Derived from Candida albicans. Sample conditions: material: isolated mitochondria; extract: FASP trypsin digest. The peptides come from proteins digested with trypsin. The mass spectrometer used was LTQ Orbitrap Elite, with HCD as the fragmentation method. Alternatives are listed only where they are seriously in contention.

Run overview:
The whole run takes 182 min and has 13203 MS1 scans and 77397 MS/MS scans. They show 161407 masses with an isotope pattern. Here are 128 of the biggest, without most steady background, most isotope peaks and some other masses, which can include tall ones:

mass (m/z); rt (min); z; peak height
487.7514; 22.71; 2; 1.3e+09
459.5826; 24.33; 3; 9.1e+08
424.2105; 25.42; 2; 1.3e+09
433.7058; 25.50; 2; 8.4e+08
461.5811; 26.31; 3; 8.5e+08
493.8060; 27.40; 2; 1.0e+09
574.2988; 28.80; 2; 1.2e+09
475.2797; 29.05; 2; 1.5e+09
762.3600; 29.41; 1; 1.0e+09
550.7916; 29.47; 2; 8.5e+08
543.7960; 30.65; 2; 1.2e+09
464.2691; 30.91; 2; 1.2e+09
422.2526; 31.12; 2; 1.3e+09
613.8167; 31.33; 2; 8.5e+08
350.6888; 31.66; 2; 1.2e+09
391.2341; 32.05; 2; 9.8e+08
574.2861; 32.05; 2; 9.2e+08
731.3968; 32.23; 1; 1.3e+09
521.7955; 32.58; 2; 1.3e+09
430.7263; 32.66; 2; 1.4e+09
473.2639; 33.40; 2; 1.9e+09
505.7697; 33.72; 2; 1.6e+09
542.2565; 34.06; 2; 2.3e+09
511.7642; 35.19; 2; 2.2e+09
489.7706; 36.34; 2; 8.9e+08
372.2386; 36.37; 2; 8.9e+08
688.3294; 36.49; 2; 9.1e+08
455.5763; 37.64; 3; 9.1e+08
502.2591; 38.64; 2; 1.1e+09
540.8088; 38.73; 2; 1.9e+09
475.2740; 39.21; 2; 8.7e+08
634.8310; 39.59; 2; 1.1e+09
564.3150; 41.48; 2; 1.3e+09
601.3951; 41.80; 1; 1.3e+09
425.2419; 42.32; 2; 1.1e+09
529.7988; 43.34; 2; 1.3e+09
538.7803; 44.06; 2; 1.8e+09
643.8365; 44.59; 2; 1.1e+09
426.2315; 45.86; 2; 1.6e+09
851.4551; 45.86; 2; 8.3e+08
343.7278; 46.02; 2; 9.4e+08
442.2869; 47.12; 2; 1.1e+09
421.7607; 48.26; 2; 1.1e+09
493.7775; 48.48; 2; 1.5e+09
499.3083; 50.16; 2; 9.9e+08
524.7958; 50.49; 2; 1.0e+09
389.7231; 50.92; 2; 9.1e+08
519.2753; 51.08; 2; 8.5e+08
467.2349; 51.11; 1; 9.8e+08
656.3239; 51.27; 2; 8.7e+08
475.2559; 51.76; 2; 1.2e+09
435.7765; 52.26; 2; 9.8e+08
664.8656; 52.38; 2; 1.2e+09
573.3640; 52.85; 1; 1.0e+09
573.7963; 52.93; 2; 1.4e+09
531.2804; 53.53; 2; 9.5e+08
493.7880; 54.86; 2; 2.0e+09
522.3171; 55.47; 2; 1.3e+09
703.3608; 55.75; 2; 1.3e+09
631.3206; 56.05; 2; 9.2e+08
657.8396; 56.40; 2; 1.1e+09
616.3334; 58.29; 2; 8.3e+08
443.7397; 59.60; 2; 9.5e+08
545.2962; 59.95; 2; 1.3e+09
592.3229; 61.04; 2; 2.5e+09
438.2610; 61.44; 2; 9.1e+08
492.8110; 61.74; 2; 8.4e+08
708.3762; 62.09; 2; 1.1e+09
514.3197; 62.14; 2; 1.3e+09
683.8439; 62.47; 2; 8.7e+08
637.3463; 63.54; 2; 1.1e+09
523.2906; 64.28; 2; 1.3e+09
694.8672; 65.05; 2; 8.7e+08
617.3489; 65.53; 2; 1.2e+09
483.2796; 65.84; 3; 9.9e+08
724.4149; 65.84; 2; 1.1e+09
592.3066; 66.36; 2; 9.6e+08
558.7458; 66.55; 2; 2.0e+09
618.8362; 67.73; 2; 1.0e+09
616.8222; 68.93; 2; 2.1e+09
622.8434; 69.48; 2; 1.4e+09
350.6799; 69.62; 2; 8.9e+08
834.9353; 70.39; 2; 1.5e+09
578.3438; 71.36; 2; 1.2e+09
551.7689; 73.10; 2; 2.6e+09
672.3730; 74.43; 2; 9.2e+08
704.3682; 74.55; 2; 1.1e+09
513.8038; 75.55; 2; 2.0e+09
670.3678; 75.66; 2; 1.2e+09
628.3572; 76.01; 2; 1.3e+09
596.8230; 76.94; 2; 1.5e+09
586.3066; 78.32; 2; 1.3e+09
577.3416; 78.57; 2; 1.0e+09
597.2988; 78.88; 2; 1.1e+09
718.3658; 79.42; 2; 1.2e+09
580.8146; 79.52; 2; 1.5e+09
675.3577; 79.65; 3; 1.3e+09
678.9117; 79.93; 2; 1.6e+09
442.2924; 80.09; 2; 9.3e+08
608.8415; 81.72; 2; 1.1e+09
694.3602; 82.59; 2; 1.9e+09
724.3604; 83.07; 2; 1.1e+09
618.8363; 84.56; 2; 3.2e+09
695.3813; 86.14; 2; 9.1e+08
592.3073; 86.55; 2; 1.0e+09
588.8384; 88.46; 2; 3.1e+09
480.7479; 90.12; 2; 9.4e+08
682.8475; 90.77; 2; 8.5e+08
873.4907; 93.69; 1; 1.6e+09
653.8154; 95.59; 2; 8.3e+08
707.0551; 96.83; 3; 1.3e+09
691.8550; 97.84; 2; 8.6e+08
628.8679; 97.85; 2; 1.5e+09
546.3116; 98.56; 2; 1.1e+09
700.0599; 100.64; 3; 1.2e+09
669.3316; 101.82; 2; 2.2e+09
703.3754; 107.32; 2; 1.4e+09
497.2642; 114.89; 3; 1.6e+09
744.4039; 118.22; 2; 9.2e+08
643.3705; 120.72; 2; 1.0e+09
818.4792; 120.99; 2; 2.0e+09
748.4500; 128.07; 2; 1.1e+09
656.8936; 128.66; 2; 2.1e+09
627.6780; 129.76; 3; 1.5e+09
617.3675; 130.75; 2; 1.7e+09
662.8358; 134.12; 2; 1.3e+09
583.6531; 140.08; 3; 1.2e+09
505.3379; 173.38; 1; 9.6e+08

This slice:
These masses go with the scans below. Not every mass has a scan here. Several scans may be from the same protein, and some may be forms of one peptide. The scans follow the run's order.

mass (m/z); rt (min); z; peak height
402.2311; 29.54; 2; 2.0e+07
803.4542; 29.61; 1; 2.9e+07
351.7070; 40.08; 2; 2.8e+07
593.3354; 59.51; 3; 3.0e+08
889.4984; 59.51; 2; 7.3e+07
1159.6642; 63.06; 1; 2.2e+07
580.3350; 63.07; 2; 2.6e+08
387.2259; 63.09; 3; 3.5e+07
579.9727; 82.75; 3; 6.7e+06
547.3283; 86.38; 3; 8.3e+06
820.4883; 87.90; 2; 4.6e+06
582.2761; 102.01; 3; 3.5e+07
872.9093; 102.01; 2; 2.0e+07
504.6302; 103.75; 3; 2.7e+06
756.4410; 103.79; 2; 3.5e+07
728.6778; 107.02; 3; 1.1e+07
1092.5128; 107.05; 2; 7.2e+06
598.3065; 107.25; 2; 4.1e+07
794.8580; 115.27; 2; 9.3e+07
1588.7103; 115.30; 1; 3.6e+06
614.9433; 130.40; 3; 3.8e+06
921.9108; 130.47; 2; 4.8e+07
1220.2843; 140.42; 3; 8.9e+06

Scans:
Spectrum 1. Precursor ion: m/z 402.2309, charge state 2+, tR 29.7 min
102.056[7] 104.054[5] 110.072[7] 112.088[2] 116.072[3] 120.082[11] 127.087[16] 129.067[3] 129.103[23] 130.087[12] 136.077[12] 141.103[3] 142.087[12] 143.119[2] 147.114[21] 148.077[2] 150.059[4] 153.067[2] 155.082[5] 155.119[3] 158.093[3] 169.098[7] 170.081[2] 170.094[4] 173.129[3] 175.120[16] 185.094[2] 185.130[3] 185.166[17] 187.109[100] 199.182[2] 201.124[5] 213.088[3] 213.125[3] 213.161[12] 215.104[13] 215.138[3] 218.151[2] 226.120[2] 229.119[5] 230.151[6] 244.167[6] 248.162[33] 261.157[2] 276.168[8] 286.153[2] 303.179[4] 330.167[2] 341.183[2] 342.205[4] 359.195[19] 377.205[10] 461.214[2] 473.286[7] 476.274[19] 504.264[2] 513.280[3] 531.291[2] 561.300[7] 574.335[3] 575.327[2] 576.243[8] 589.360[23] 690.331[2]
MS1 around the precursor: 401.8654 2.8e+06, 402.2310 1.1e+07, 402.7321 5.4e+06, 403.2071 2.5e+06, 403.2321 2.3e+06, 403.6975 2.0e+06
Putative IDs:
  DVIVETK, probability 0.90
Peak annotations: 187.109 [a2]; 248.162 [y2]; 589.360 [y5]; 129.103 [y1-H2O]; 147.114 [y1]; 359.195 [y3-H2O]; 476.274 [y4]; 185.166 [internal-VI-CO]; 215.104 [b2]; 130.087 [y1-NH3]; 213.161 [internal-VI]; 377.205 [y3]; 102.056 [E immonium]; 230.151 [y2-H2O]; 229.119 [internal-VE]; 201.124 [internal-VE-CO]; 342.205 [internal-IVE]; 330.167 [internal-VET]

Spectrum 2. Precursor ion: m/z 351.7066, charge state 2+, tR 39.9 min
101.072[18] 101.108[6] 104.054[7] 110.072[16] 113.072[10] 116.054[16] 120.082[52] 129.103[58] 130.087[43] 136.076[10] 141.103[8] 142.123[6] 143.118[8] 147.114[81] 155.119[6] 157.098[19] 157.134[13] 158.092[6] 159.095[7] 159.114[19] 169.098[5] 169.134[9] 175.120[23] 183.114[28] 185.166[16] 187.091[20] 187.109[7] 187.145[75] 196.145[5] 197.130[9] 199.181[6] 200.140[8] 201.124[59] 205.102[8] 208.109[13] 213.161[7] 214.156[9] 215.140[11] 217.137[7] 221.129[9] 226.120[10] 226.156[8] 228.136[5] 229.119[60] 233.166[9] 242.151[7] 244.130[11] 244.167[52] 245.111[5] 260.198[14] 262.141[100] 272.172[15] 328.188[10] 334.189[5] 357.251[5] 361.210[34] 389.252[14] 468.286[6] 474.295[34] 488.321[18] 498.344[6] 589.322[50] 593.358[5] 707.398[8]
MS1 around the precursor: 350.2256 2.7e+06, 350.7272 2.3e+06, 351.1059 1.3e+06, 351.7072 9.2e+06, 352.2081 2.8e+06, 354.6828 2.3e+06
Putative IDs: unidentified

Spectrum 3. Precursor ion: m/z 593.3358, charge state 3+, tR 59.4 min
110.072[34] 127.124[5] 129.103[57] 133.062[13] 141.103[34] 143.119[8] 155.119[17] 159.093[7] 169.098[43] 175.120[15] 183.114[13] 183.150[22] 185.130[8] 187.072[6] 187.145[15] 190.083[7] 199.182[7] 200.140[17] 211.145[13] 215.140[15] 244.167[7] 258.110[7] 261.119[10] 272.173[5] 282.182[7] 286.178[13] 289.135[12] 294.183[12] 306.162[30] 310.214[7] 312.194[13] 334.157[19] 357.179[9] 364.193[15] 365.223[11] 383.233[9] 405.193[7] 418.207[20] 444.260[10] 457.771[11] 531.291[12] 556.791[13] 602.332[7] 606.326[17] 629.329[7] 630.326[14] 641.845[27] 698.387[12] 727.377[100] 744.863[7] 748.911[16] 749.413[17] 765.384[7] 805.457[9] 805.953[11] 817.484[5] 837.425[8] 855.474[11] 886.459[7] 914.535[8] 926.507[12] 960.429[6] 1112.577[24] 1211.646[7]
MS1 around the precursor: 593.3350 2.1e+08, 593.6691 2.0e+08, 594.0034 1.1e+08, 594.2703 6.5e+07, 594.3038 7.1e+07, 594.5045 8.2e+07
Putative IDs:
  APLTIAVGEAKPGETAPR, probability 0.99
Peak annotations: 727.377 [y7]; 169.098 [b2]; 141.103 [a2]; 641.845 [y13++]; 1112.577 [y11]; 183.150 [internal-PL-CO]; 200.140 [internal-AK]; 606.326 [y12++]; 749.413 [y15++ isotope]; 748.911 [y15++]; 364.193 [y7++]; 215.140 [internal-LT]; 187.145 [internal-LT-CO]; 175.120 [y1]; 630.326 [y6]; 286.178 [internal-TIA]; 211.145 [internal-PL]; 556.791 [y11++]; 312.194 [internal-PLT]; 926.507 [y9]; 698.387 [y14++]; 294.183 [internal-PLT-H2O]; 855.474 [y8]; 365.223 [b4-H2O]; 805.953 [y16++ isotope]; 444.260 [y4]; 383.233 [b4]; 357.179 [internal-AVGE]; 805.457 [y16++]; 185.130 [internal-IA]; 1211.646 [y12]; 282.182 [b3]; 258.110 [internal-GEA]; 187.072 [internal-GE]; 272.173 [y2]

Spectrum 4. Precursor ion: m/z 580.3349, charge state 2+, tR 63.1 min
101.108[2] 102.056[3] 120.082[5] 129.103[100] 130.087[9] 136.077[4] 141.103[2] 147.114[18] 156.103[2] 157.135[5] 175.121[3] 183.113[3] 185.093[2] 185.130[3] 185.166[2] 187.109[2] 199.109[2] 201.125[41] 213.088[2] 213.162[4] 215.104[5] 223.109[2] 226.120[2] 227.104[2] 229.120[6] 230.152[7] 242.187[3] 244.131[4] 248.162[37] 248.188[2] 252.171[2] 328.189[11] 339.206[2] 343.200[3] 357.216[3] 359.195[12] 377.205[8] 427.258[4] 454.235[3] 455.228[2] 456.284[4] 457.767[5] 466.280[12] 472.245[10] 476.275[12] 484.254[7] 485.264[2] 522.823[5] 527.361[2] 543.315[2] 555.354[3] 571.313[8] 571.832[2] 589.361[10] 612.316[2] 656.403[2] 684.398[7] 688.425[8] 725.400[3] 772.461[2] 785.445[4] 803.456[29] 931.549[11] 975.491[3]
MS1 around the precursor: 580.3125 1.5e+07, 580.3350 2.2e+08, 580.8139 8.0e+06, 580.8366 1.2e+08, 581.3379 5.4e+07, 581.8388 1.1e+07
Against scan 1, this peptide measures about 356.21 Da heavier. Recurring here: that scan's y1, y2, y3, y4 and y5. Moved by the same mass: scan 1's b2 to 571.313 (b5 here).
Putative IDs:
  DLKDVIVETK, probability 0.99
Peak annotations: 129.103 [y1-H2O]; 201.125 [a2]; 248.162 [y2]; 803.456 [y7]; 147.114 [y1]; 359.195 [y3-H2O]; 476.275 [y4]; 466.280 [y8++]; 931.549 [y8]; 328.189 [internal-DVI]; 589.361 [y5]; 472.245 [b4]; 130.087 [y1-NH3]; 571.313 [b5]; 377.205 [y3]; 688.425 [y6]; 684.398 [b6]; 230.152 [y2-H2O]; 229.120 [b2]; 215.104 [internal-DV]; 522.823 [y9++]; 457.767 [y8-NH3++]; 427.258 [internal-DVIV]; 213.162 [internal-VI]; 456.284 [internal-LKDV]; 244.131 [internal-KD]; 785.445 [y7-H2O]; 102.056 [E immonium]; 357.216 [b3]; 242.187 [internal-LK]; 343.200 [internal-KDV]; 454.235 [b4-H2O]; 187.109 [internal-DV-CO]; 101.108 [K immonium]; 339.206 [b3-H2O]; 543.315 [a5]; 185.166 [internal-VI-CO]; 656.403 [a6]
Likely co-fragmented peptide: ALSYLQPPDR/2 at m/z 580.31, with 175.121 [y1]; 185.130 [b2]; 484.254 [y4]; 612.316 [y5]; 725.400 [y6]; 975.491 [y8]

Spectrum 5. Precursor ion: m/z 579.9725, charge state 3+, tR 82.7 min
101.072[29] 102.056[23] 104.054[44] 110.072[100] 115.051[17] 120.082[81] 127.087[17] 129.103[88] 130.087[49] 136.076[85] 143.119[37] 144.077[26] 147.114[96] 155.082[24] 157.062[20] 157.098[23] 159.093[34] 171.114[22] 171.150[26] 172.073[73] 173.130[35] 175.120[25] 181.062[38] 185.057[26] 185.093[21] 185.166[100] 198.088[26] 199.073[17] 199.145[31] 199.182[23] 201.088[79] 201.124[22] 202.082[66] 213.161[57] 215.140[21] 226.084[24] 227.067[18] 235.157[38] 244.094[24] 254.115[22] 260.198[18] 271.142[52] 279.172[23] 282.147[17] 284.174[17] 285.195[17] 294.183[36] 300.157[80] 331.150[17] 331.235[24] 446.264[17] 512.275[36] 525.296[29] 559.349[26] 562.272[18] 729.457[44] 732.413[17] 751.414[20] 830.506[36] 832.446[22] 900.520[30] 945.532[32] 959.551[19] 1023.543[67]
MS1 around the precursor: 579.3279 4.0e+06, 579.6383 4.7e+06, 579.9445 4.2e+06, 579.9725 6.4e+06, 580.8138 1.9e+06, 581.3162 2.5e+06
Putative IDs:
  NGVMAAGIPSWQLQHK picked at isotope +1, probability 0.85
  another sequence or form, probability 0.15
Peak annotations: 110.072 [H immonium]; 147.114 [y1]; 129.103 [y1-H2O]; 172.073 [b2]; 1023.543 [y8]; 271.142 [b3]; 130.087 [y1-NH3]; 104.054 [M immonium]; 512.275 [y8++]; 159.093 [W immonium]; 101.072 [Q immonium]; 144.077 [a2]; 254.115 [b3-NH3]; 284.174 [y2]

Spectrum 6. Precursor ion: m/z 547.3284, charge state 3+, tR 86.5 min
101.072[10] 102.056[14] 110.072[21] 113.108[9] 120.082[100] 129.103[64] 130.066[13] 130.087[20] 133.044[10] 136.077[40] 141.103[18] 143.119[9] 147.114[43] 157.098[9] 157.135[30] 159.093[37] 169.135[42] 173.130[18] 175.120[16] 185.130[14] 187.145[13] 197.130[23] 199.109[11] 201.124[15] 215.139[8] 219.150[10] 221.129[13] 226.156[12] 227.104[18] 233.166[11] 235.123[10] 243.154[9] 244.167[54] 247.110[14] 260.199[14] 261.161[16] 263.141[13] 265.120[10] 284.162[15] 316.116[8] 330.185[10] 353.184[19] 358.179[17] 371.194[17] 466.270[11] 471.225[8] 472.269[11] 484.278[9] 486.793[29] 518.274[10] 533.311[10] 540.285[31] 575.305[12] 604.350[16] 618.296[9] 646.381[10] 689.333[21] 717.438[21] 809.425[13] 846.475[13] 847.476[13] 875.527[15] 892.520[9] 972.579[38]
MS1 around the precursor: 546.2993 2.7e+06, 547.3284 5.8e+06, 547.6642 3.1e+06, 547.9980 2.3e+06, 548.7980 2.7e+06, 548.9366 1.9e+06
Putative IDs:
  IAPVSSIPSASEILKK, probability 0.90
Peak annotations: 129.103 [y1-H2O]; 147.114 [y1]; 972.579 [y9]; 157.135 [a2]; 486.793 [y9++]; 130.087 [y1-NH3]; 875.527 [y8]; 185.130 [b2]; 102.056 [E immonium]

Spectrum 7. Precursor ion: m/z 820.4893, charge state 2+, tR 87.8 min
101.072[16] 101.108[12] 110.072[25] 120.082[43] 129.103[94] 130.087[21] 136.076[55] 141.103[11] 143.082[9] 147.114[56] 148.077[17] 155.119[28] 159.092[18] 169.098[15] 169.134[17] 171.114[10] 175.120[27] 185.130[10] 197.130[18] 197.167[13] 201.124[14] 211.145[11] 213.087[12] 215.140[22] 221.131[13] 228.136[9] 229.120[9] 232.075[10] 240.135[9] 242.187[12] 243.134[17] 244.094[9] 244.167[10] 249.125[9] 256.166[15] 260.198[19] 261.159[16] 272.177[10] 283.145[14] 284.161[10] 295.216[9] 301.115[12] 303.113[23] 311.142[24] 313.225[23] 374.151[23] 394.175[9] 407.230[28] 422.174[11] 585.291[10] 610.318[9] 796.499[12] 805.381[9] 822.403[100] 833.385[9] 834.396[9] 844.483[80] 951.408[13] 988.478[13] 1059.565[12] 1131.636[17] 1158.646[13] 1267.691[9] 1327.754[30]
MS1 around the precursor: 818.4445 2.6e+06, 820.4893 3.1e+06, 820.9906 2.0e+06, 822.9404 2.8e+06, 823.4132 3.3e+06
Putative IDs:
  KIAPVSSIPSASEILK, probability 0.90
Peak annotations: 129.103 [y1-H2O]; 844.483 [y8]; 147.114 [y1]; 1327.754 [y13]; 313.225 [b3]; 130.087 [y1-NH3]; 260.198 [y2]; 1131.636 [y11]; 796.499 [b8]; 242.187 [b2]; 101.108 [a1]; 284.161 [internal-PVS]; 585.291 [internal-PSASEI]; 1267.691 [b13]; 295.216 [b3-H2O]

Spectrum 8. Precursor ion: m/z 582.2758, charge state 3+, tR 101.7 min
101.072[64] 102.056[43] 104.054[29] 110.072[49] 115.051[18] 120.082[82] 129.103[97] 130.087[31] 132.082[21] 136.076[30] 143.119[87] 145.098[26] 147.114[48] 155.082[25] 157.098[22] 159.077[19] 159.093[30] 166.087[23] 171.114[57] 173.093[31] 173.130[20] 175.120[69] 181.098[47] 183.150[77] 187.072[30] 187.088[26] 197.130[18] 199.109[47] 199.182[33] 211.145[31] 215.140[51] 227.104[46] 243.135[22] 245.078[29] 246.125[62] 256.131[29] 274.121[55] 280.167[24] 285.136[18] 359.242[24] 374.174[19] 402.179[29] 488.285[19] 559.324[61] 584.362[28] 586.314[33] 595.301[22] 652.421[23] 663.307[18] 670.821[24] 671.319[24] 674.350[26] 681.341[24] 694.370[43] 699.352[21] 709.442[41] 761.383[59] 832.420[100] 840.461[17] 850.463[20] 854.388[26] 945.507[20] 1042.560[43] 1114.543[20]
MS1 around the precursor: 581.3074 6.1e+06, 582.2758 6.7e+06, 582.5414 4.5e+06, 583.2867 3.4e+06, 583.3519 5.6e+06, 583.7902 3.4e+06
Putative IDs:
  ATTMPEFIDEC[Carbamidomethyl]FKR, probability 0.90
Peak annotations: 120.082 [F immonium]; 175.120 [y1]; 102.056 [E immonium]; 173.093 [b2]; 104.054 [M immonium]; 256.131 [b3-H2O]; 145.098 [a2]; 854.388 [y6]; 155.082 [b2-H2O]; 671.319 [y10++ isotope]; 670.821 [y10++]; 1114.543 [y8]

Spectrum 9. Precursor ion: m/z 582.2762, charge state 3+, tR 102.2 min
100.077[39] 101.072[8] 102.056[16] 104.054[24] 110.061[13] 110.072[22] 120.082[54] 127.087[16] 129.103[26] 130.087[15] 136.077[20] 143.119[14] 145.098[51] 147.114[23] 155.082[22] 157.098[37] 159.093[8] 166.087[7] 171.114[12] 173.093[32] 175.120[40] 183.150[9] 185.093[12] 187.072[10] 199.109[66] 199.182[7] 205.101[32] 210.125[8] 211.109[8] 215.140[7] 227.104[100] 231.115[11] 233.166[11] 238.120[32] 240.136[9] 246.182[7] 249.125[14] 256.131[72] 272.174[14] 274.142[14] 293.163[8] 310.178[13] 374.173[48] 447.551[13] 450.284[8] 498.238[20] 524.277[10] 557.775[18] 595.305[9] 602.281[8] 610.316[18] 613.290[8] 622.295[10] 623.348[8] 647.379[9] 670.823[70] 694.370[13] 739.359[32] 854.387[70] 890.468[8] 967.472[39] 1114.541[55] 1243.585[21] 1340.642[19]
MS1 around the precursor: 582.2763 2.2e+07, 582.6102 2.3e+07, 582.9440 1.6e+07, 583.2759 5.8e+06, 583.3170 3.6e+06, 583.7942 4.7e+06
Same precursor as scan 8. Recurring here: that scan's b2, y1, y6, y8 and y10++.
Putative IDs:
  ATTMPEFIDEC[Carbamidomethyl]FKR, probability 0.99
Peak annotations: 227.104 [internal-PE]; 256.131 [b3-H2O]; 670.823 [y10++]; 854.387 [y6]; 199.109 [internal-PE-CO]; 1114.541 [y8]; 120.082 [F immonium]; 145.098 [a2]; 374.173 [internal-PEF]; 175.120 [y1]; 967.472 [y7]; 739.359 [y5]; 173.093 [b2]; 104.054 [M immonium]; 155.082 [b2-H2O]; 1243.585 [y9]; 1340.642 [y10]; 610.316 [y4]; 557.775 [y8++]; 102.056 [E immonium]; 274.142 [b3]; 622.295 [y9++]; 613.290 [y9-H2O++]; 450.284 [y3]

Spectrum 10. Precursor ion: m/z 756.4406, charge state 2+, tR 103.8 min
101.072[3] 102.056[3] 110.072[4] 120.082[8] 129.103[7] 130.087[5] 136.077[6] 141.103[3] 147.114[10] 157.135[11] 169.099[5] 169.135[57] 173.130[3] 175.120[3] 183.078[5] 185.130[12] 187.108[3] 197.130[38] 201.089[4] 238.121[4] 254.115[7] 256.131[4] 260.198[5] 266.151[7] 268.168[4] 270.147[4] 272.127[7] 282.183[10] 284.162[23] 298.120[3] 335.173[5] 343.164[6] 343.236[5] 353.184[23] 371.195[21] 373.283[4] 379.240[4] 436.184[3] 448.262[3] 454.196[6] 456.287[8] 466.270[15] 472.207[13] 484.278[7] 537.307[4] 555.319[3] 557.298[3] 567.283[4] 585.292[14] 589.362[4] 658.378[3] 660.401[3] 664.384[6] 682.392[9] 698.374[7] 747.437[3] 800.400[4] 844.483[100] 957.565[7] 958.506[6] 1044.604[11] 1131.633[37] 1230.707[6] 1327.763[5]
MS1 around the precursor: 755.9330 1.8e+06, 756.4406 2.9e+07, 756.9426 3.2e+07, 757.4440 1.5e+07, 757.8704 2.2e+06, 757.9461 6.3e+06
Against scan 6, this peptide measures about 128.10 Da lighter. Recurring here: scan 6's b2 and y1. Shifted by that mass: that scan's y8 to 747.437 (y7 here), y9 to 844.483 (y8 here).
Putative IDs:
  IAPVSSIPSASEILK, probability 0.99
Peak annotations: 844.483 [y8]; 1131.633 [y11]; 284.162 [internal-PVS]; 371.195 [internal-PVSS]; 585.292 [internal-PSASEI]; 472.207 [internal-PSASE]; 185.130 [b2]; 157.135 [a2]; 1044.604 [y10]; 282.183 [b3]; 147.114 [y1]; 957.565 [y9]; 266.151 [internal-PVS-H2O]; 129.103 [y1-H2O]; 484.278 [internal-PVSSI]; 1230.707 [y12]; 664.384 [y13++]; 343.164 [internal-PSAS]; 1327.763 [y13]; 260.198 [y2]; 130.087 [y1-NH3]; 256.131 [internal-PSA]; 373.283 [y3]; 589.362 [y5]; 537.307 [b6-H2O]; 238.121 [internal-PSA-H2O]; 268.168 [internal-APV]; 102.056 [E immonium]; 555.319 [b6]; 747.437 [y7]; 660.401 [y6]

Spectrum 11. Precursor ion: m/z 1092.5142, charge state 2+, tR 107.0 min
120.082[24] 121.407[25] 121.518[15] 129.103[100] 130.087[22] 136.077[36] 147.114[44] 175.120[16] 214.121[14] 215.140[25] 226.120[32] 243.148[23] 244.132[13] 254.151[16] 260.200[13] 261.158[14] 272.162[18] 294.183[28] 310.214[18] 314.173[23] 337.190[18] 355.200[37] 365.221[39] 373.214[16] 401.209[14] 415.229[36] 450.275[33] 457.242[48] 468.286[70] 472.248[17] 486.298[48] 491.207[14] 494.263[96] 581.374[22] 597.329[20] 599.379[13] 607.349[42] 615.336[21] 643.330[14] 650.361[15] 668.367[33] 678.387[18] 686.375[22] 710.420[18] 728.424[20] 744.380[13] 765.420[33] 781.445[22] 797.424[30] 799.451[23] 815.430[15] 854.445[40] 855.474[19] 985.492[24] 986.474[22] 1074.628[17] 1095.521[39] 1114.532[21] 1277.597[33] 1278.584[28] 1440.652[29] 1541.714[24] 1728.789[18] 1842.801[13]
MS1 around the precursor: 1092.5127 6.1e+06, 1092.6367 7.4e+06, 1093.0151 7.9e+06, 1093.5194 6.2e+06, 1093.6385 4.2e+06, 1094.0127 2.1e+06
Putative IDs:
  VNKDWTYYEMGPYNYIK, probability 0.99
Peak annotations: 129.103 [y1-H2O]; 457.242 [b4]; 147.114 [y1]; 854.445 [y7]; 136.077 [Y immonium]; 1277.597 [y10]; 797.424 [y6]; 1440.652 [y11]; 985.492 [y8]; 1541.714 [y12]; 130.087 [y1-NH3]; 1114.532 [y9]; 643.330 [b5]; 214.121 [b2]; 744.380 [b6]; 1842.801 [y14]; 260.200 [y2]

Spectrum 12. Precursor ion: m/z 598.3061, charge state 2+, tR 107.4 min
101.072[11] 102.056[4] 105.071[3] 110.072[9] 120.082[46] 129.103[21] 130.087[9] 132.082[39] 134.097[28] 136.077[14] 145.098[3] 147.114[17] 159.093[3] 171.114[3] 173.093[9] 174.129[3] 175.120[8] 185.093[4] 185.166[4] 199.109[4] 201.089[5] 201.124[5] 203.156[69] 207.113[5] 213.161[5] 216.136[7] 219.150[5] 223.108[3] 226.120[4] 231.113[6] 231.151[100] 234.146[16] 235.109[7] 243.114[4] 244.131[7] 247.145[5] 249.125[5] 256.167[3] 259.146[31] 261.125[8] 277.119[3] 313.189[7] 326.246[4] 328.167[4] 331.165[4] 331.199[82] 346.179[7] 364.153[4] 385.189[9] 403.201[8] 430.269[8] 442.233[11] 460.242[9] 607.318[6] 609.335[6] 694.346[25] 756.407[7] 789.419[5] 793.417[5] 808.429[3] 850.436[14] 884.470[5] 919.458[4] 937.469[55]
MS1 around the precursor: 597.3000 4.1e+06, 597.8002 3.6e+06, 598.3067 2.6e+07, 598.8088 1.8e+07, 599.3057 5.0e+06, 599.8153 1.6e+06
Putative IDs: no peptide assigned

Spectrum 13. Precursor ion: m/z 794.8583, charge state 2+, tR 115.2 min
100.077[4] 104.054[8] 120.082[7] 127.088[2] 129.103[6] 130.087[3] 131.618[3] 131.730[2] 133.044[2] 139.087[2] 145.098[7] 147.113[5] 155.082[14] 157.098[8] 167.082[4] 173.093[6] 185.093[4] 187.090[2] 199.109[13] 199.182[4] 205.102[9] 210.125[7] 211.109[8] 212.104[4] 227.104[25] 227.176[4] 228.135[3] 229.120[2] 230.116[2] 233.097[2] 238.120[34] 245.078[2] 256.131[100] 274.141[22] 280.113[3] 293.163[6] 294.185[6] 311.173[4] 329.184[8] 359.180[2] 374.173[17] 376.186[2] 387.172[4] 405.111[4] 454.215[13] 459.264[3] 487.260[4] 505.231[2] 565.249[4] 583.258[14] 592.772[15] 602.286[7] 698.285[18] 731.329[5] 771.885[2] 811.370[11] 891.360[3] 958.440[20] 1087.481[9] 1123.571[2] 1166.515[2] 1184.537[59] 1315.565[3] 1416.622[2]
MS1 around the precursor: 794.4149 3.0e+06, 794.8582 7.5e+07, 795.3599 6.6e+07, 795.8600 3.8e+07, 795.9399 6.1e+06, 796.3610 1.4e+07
Against scan 8, the neutral mass is about 156.10 Da lighter. The peaks in common include that scan's b2. Moved by the same mass, divided by the ion's charge: scan 8's y6 to 698.285 (y5 here), y8 to 958.440 (y7 here), y10++ to 592.772 (y9++ here).
Putative IDs:
  ATTMPEFIDEC[Carbamidomethyl]FK, probability 0.99
Peak annotations: 256.131 [b3-H2O]; 1184.537 [y9]; 227.104 [internal-PE]; 274.141 [b3]; 958.440 [y7]; 698.285 [y5]; 374.173 [internal-PEF]; 592.772 [y9++]; 583.258 [y4]; 155.082 [b2-H2O]; 454.215 [y3]; 199.109 [internal-PE-CO]; 811.370 [y6]; 1087.481 [y8]; 205.102 [internal-TM-CO]; 104.054 [M immonium]; 120.082 [F immonium]; 602.286 [internal-PEFID]; 145.098 [a2]; 129.103 [y1-H2O]; 173.093 [b2]; 294.185 [y2]; 147.113 [y1]; 731.329 [internal-PEFIDE]; 487.260 [internal-PEFI]; 387.172 [b4-H2O]; 405.111 [internal-DEC[Carbamidomethyl]]; 565.249 [y4-H2O]; 130.087 [y1-NH3]; 505.231 [internal-EFID]; 233.097 [internal-TM]; 376.186 [internal-FID]; 245.078 [internal-DE]; 1416.622 [y11]; 229.120 [internal-ID]; 133.044 [C(cam) immonium]

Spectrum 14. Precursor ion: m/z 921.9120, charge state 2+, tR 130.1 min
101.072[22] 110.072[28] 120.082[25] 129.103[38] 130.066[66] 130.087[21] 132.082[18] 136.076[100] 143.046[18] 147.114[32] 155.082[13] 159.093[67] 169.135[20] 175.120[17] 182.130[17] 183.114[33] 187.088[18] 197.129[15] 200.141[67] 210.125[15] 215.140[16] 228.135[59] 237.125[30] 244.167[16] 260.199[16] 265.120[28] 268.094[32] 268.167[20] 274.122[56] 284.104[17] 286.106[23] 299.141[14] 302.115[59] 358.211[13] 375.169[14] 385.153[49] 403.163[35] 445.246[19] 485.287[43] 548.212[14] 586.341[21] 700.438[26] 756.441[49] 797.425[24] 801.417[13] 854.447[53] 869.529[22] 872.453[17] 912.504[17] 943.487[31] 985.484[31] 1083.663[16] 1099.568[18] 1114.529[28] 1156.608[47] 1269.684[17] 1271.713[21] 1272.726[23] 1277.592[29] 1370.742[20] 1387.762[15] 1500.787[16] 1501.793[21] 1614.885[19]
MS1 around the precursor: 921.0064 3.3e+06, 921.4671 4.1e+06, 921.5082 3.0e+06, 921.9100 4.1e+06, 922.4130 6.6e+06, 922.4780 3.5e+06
Against scan 11, this peptide measures about 341.20 Da lighter. The peaks in common include that scan's y1, y2, y6, y7, y8, y9 and y10.
Putative IDs:
  DWTYYEMGPYNYIK, probability 0.99
Peak annotations: 136.076 [Y immonium]; 159.093 [W immonium]; 302.115 [b2]; 274.122 [a2]; 854.447 [y7]; 385.153 [b3-H2O]; 129.103 [y1-H2O]; 403.163 [b3]; 147.114 [y1]; 985.484 [y8]; 1277.592 [y10]; 1114.529 [y9]; 797.425 [y6]; 130.087 [y1-NH3]; 284.104 [b2-H2O]; 260.199 [y2]; 548.212 [b4-H2O]; 375.169 [a3]

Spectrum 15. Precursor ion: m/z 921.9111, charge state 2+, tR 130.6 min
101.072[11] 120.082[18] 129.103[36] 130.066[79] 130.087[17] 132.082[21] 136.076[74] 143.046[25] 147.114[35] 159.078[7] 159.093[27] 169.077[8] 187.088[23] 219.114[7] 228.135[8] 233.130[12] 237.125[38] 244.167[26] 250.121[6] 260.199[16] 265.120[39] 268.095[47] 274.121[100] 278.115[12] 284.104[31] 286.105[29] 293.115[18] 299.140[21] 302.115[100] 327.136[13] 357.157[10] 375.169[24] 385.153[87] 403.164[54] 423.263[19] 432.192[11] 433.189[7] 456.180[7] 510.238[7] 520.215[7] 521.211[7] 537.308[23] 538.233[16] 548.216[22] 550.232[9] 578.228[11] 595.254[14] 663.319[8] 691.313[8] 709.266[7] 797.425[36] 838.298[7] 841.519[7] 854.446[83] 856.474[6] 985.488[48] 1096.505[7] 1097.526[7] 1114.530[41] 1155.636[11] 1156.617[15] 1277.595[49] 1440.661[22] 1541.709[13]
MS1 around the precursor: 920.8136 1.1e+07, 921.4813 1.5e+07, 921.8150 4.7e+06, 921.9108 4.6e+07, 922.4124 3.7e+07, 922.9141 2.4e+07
Same precursor as scan 14. The peaks in common include scan 14's b3, y1, y2, y6, y7, y8, y9 and y10.
Putative IDs:
  DWTYYEMGPYNYIK, probability 0.99
Peak annotations: 274.121 [a2]; 302.115 [b2]; 385.153 [b3-H2O]; 854.446 [y7]; 136.076 [Y immonium]; 403.164 [b3]; 1277.595 [y10]; 985.488 [y8]; 1114.530 [y9]; 265.120 [internal-TY]; 237.125 [internal-TY-CO]; 797.425 [y6]; 129.103 [y1-H2O]; 147.114 [y1]; 284.104 [b2-H2O]; 159.093 [W immonium]; 375.169 [a3]; 537.308 [y4]; 1440.661 [y11]; 548.216 [b4-H2O]; 299.140 [internal-YY-CO]; 423.263 [y3]; 293.115 [internal-YE]; 130.087 [y1-NH3]; 538.233 [internal-PYNY]; 260.199 [y2]; 327.136 [internal-YY]; 1541.709 [y12]; 278.115 [internal-YN]; 432.192 [internal-GPYN]; 456.180 [internal-YYE]; 250.121 [internal-YN-CO]

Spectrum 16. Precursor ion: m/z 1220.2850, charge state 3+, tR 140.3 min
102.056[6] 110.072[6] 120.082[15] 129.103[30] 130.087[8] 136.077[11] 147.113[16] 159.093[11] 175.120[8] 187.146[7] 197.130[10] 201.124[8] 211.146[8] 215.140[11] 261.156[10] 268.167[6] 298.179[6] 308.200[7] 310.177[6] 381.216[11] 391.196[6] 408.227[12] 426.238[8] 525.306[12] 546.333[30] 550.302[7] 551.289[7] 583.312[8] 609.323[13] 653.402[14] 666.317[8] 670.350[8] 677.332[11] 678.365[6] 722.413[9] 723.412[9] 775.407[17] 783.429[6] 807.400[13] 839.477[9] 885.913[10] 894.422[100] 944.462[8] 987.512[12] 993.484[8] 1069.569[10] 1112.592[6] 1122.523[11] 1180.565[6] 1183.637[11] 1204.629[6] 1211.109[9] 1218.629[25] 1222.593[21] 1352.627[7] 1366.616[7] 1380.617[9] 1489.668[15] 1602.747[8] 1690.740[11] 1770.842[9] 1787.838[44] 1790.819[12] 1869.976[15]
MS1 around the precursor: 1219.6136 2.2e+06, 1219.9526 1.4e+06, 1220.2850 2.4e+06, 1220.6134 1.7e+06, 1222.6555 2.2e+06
Putative IDs: none found

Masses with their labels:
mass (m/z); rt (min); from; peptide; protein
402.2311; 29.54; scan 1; DVIVETK; FAA4
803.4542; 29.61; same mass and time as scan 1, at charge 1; DVIVETK; FAA4
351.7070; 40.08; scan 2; unknown; -
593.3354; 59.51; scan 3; APLTIAVGEAKPGETAPR; FAA4
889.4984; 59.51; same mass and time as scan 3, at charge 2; APLTIAVGEAKPGETAPR; FAA4
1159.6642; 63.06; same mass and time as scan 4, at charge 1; DLKDVIVETK; FAA4
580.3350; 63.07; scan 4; DLKDVIVETK; FAA4
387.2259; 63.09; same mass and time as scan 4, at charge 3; DLKDVIVETK; FAA4
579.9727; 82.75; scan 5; NGVMAAGIPSWQLQHK picked at isotope +1; PEX14
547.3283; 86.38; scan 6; IAPVSSIPSASEILKK; PEX14
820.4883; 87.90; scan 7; KIAPVSSIPSASEILK; PEX14
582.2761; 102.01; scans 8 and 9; ATTMPEFIDEC[Carbamidomethyl]FKR; FAA4
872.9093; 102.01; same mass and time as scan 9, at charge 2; ATTMPEFIDEC[Carbamidomethyl]FKR; FAA4
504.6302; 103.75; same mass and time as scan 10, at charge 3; IAPVSSIPSASEILK; PEX14
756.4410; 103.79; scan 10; IAPVSSIPSASEILK; PEX14
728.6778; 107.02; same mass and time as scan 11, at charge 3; VNKDWTYYEMGPYNYIK; FAA4
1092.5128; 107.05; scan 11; VNKDWTYYEMGPYNYIK; FAA4
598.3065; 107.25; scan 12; unknown; -
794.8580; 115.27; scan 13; ATTMPEFIDEC[Carbamidomethyl]FK; FAA4
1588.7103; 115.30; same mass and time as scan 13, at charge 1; ATTMPEFIDEC[Carbamidomethyl]FK; FAA4
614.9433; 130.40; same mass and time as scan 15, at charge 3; DWTYYEMGPYNYIK; FAA4
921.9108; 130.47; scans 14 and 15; DWTYYEMGPYNYIK; FAA4
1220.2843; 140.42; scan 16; unknown; -

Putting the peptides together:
- Scans 1, 3, 4, 8, 9, 11, 13, 14 and 15: 7 peptides of Long-chain fatty acid-CoA ligase (FAA4, A0A1D8PU56). These scans cover residues 2-19, 37-50, 61-70 and 83-99 of its 696 residues.
- Scans 5, 6, 7 and 10: 4 peptides of Peroxisomal membrane protein PEX14 (PEX14, A0A1D8PSW1). These scans cover residues 273-289 and 336-351 of its 452 residues.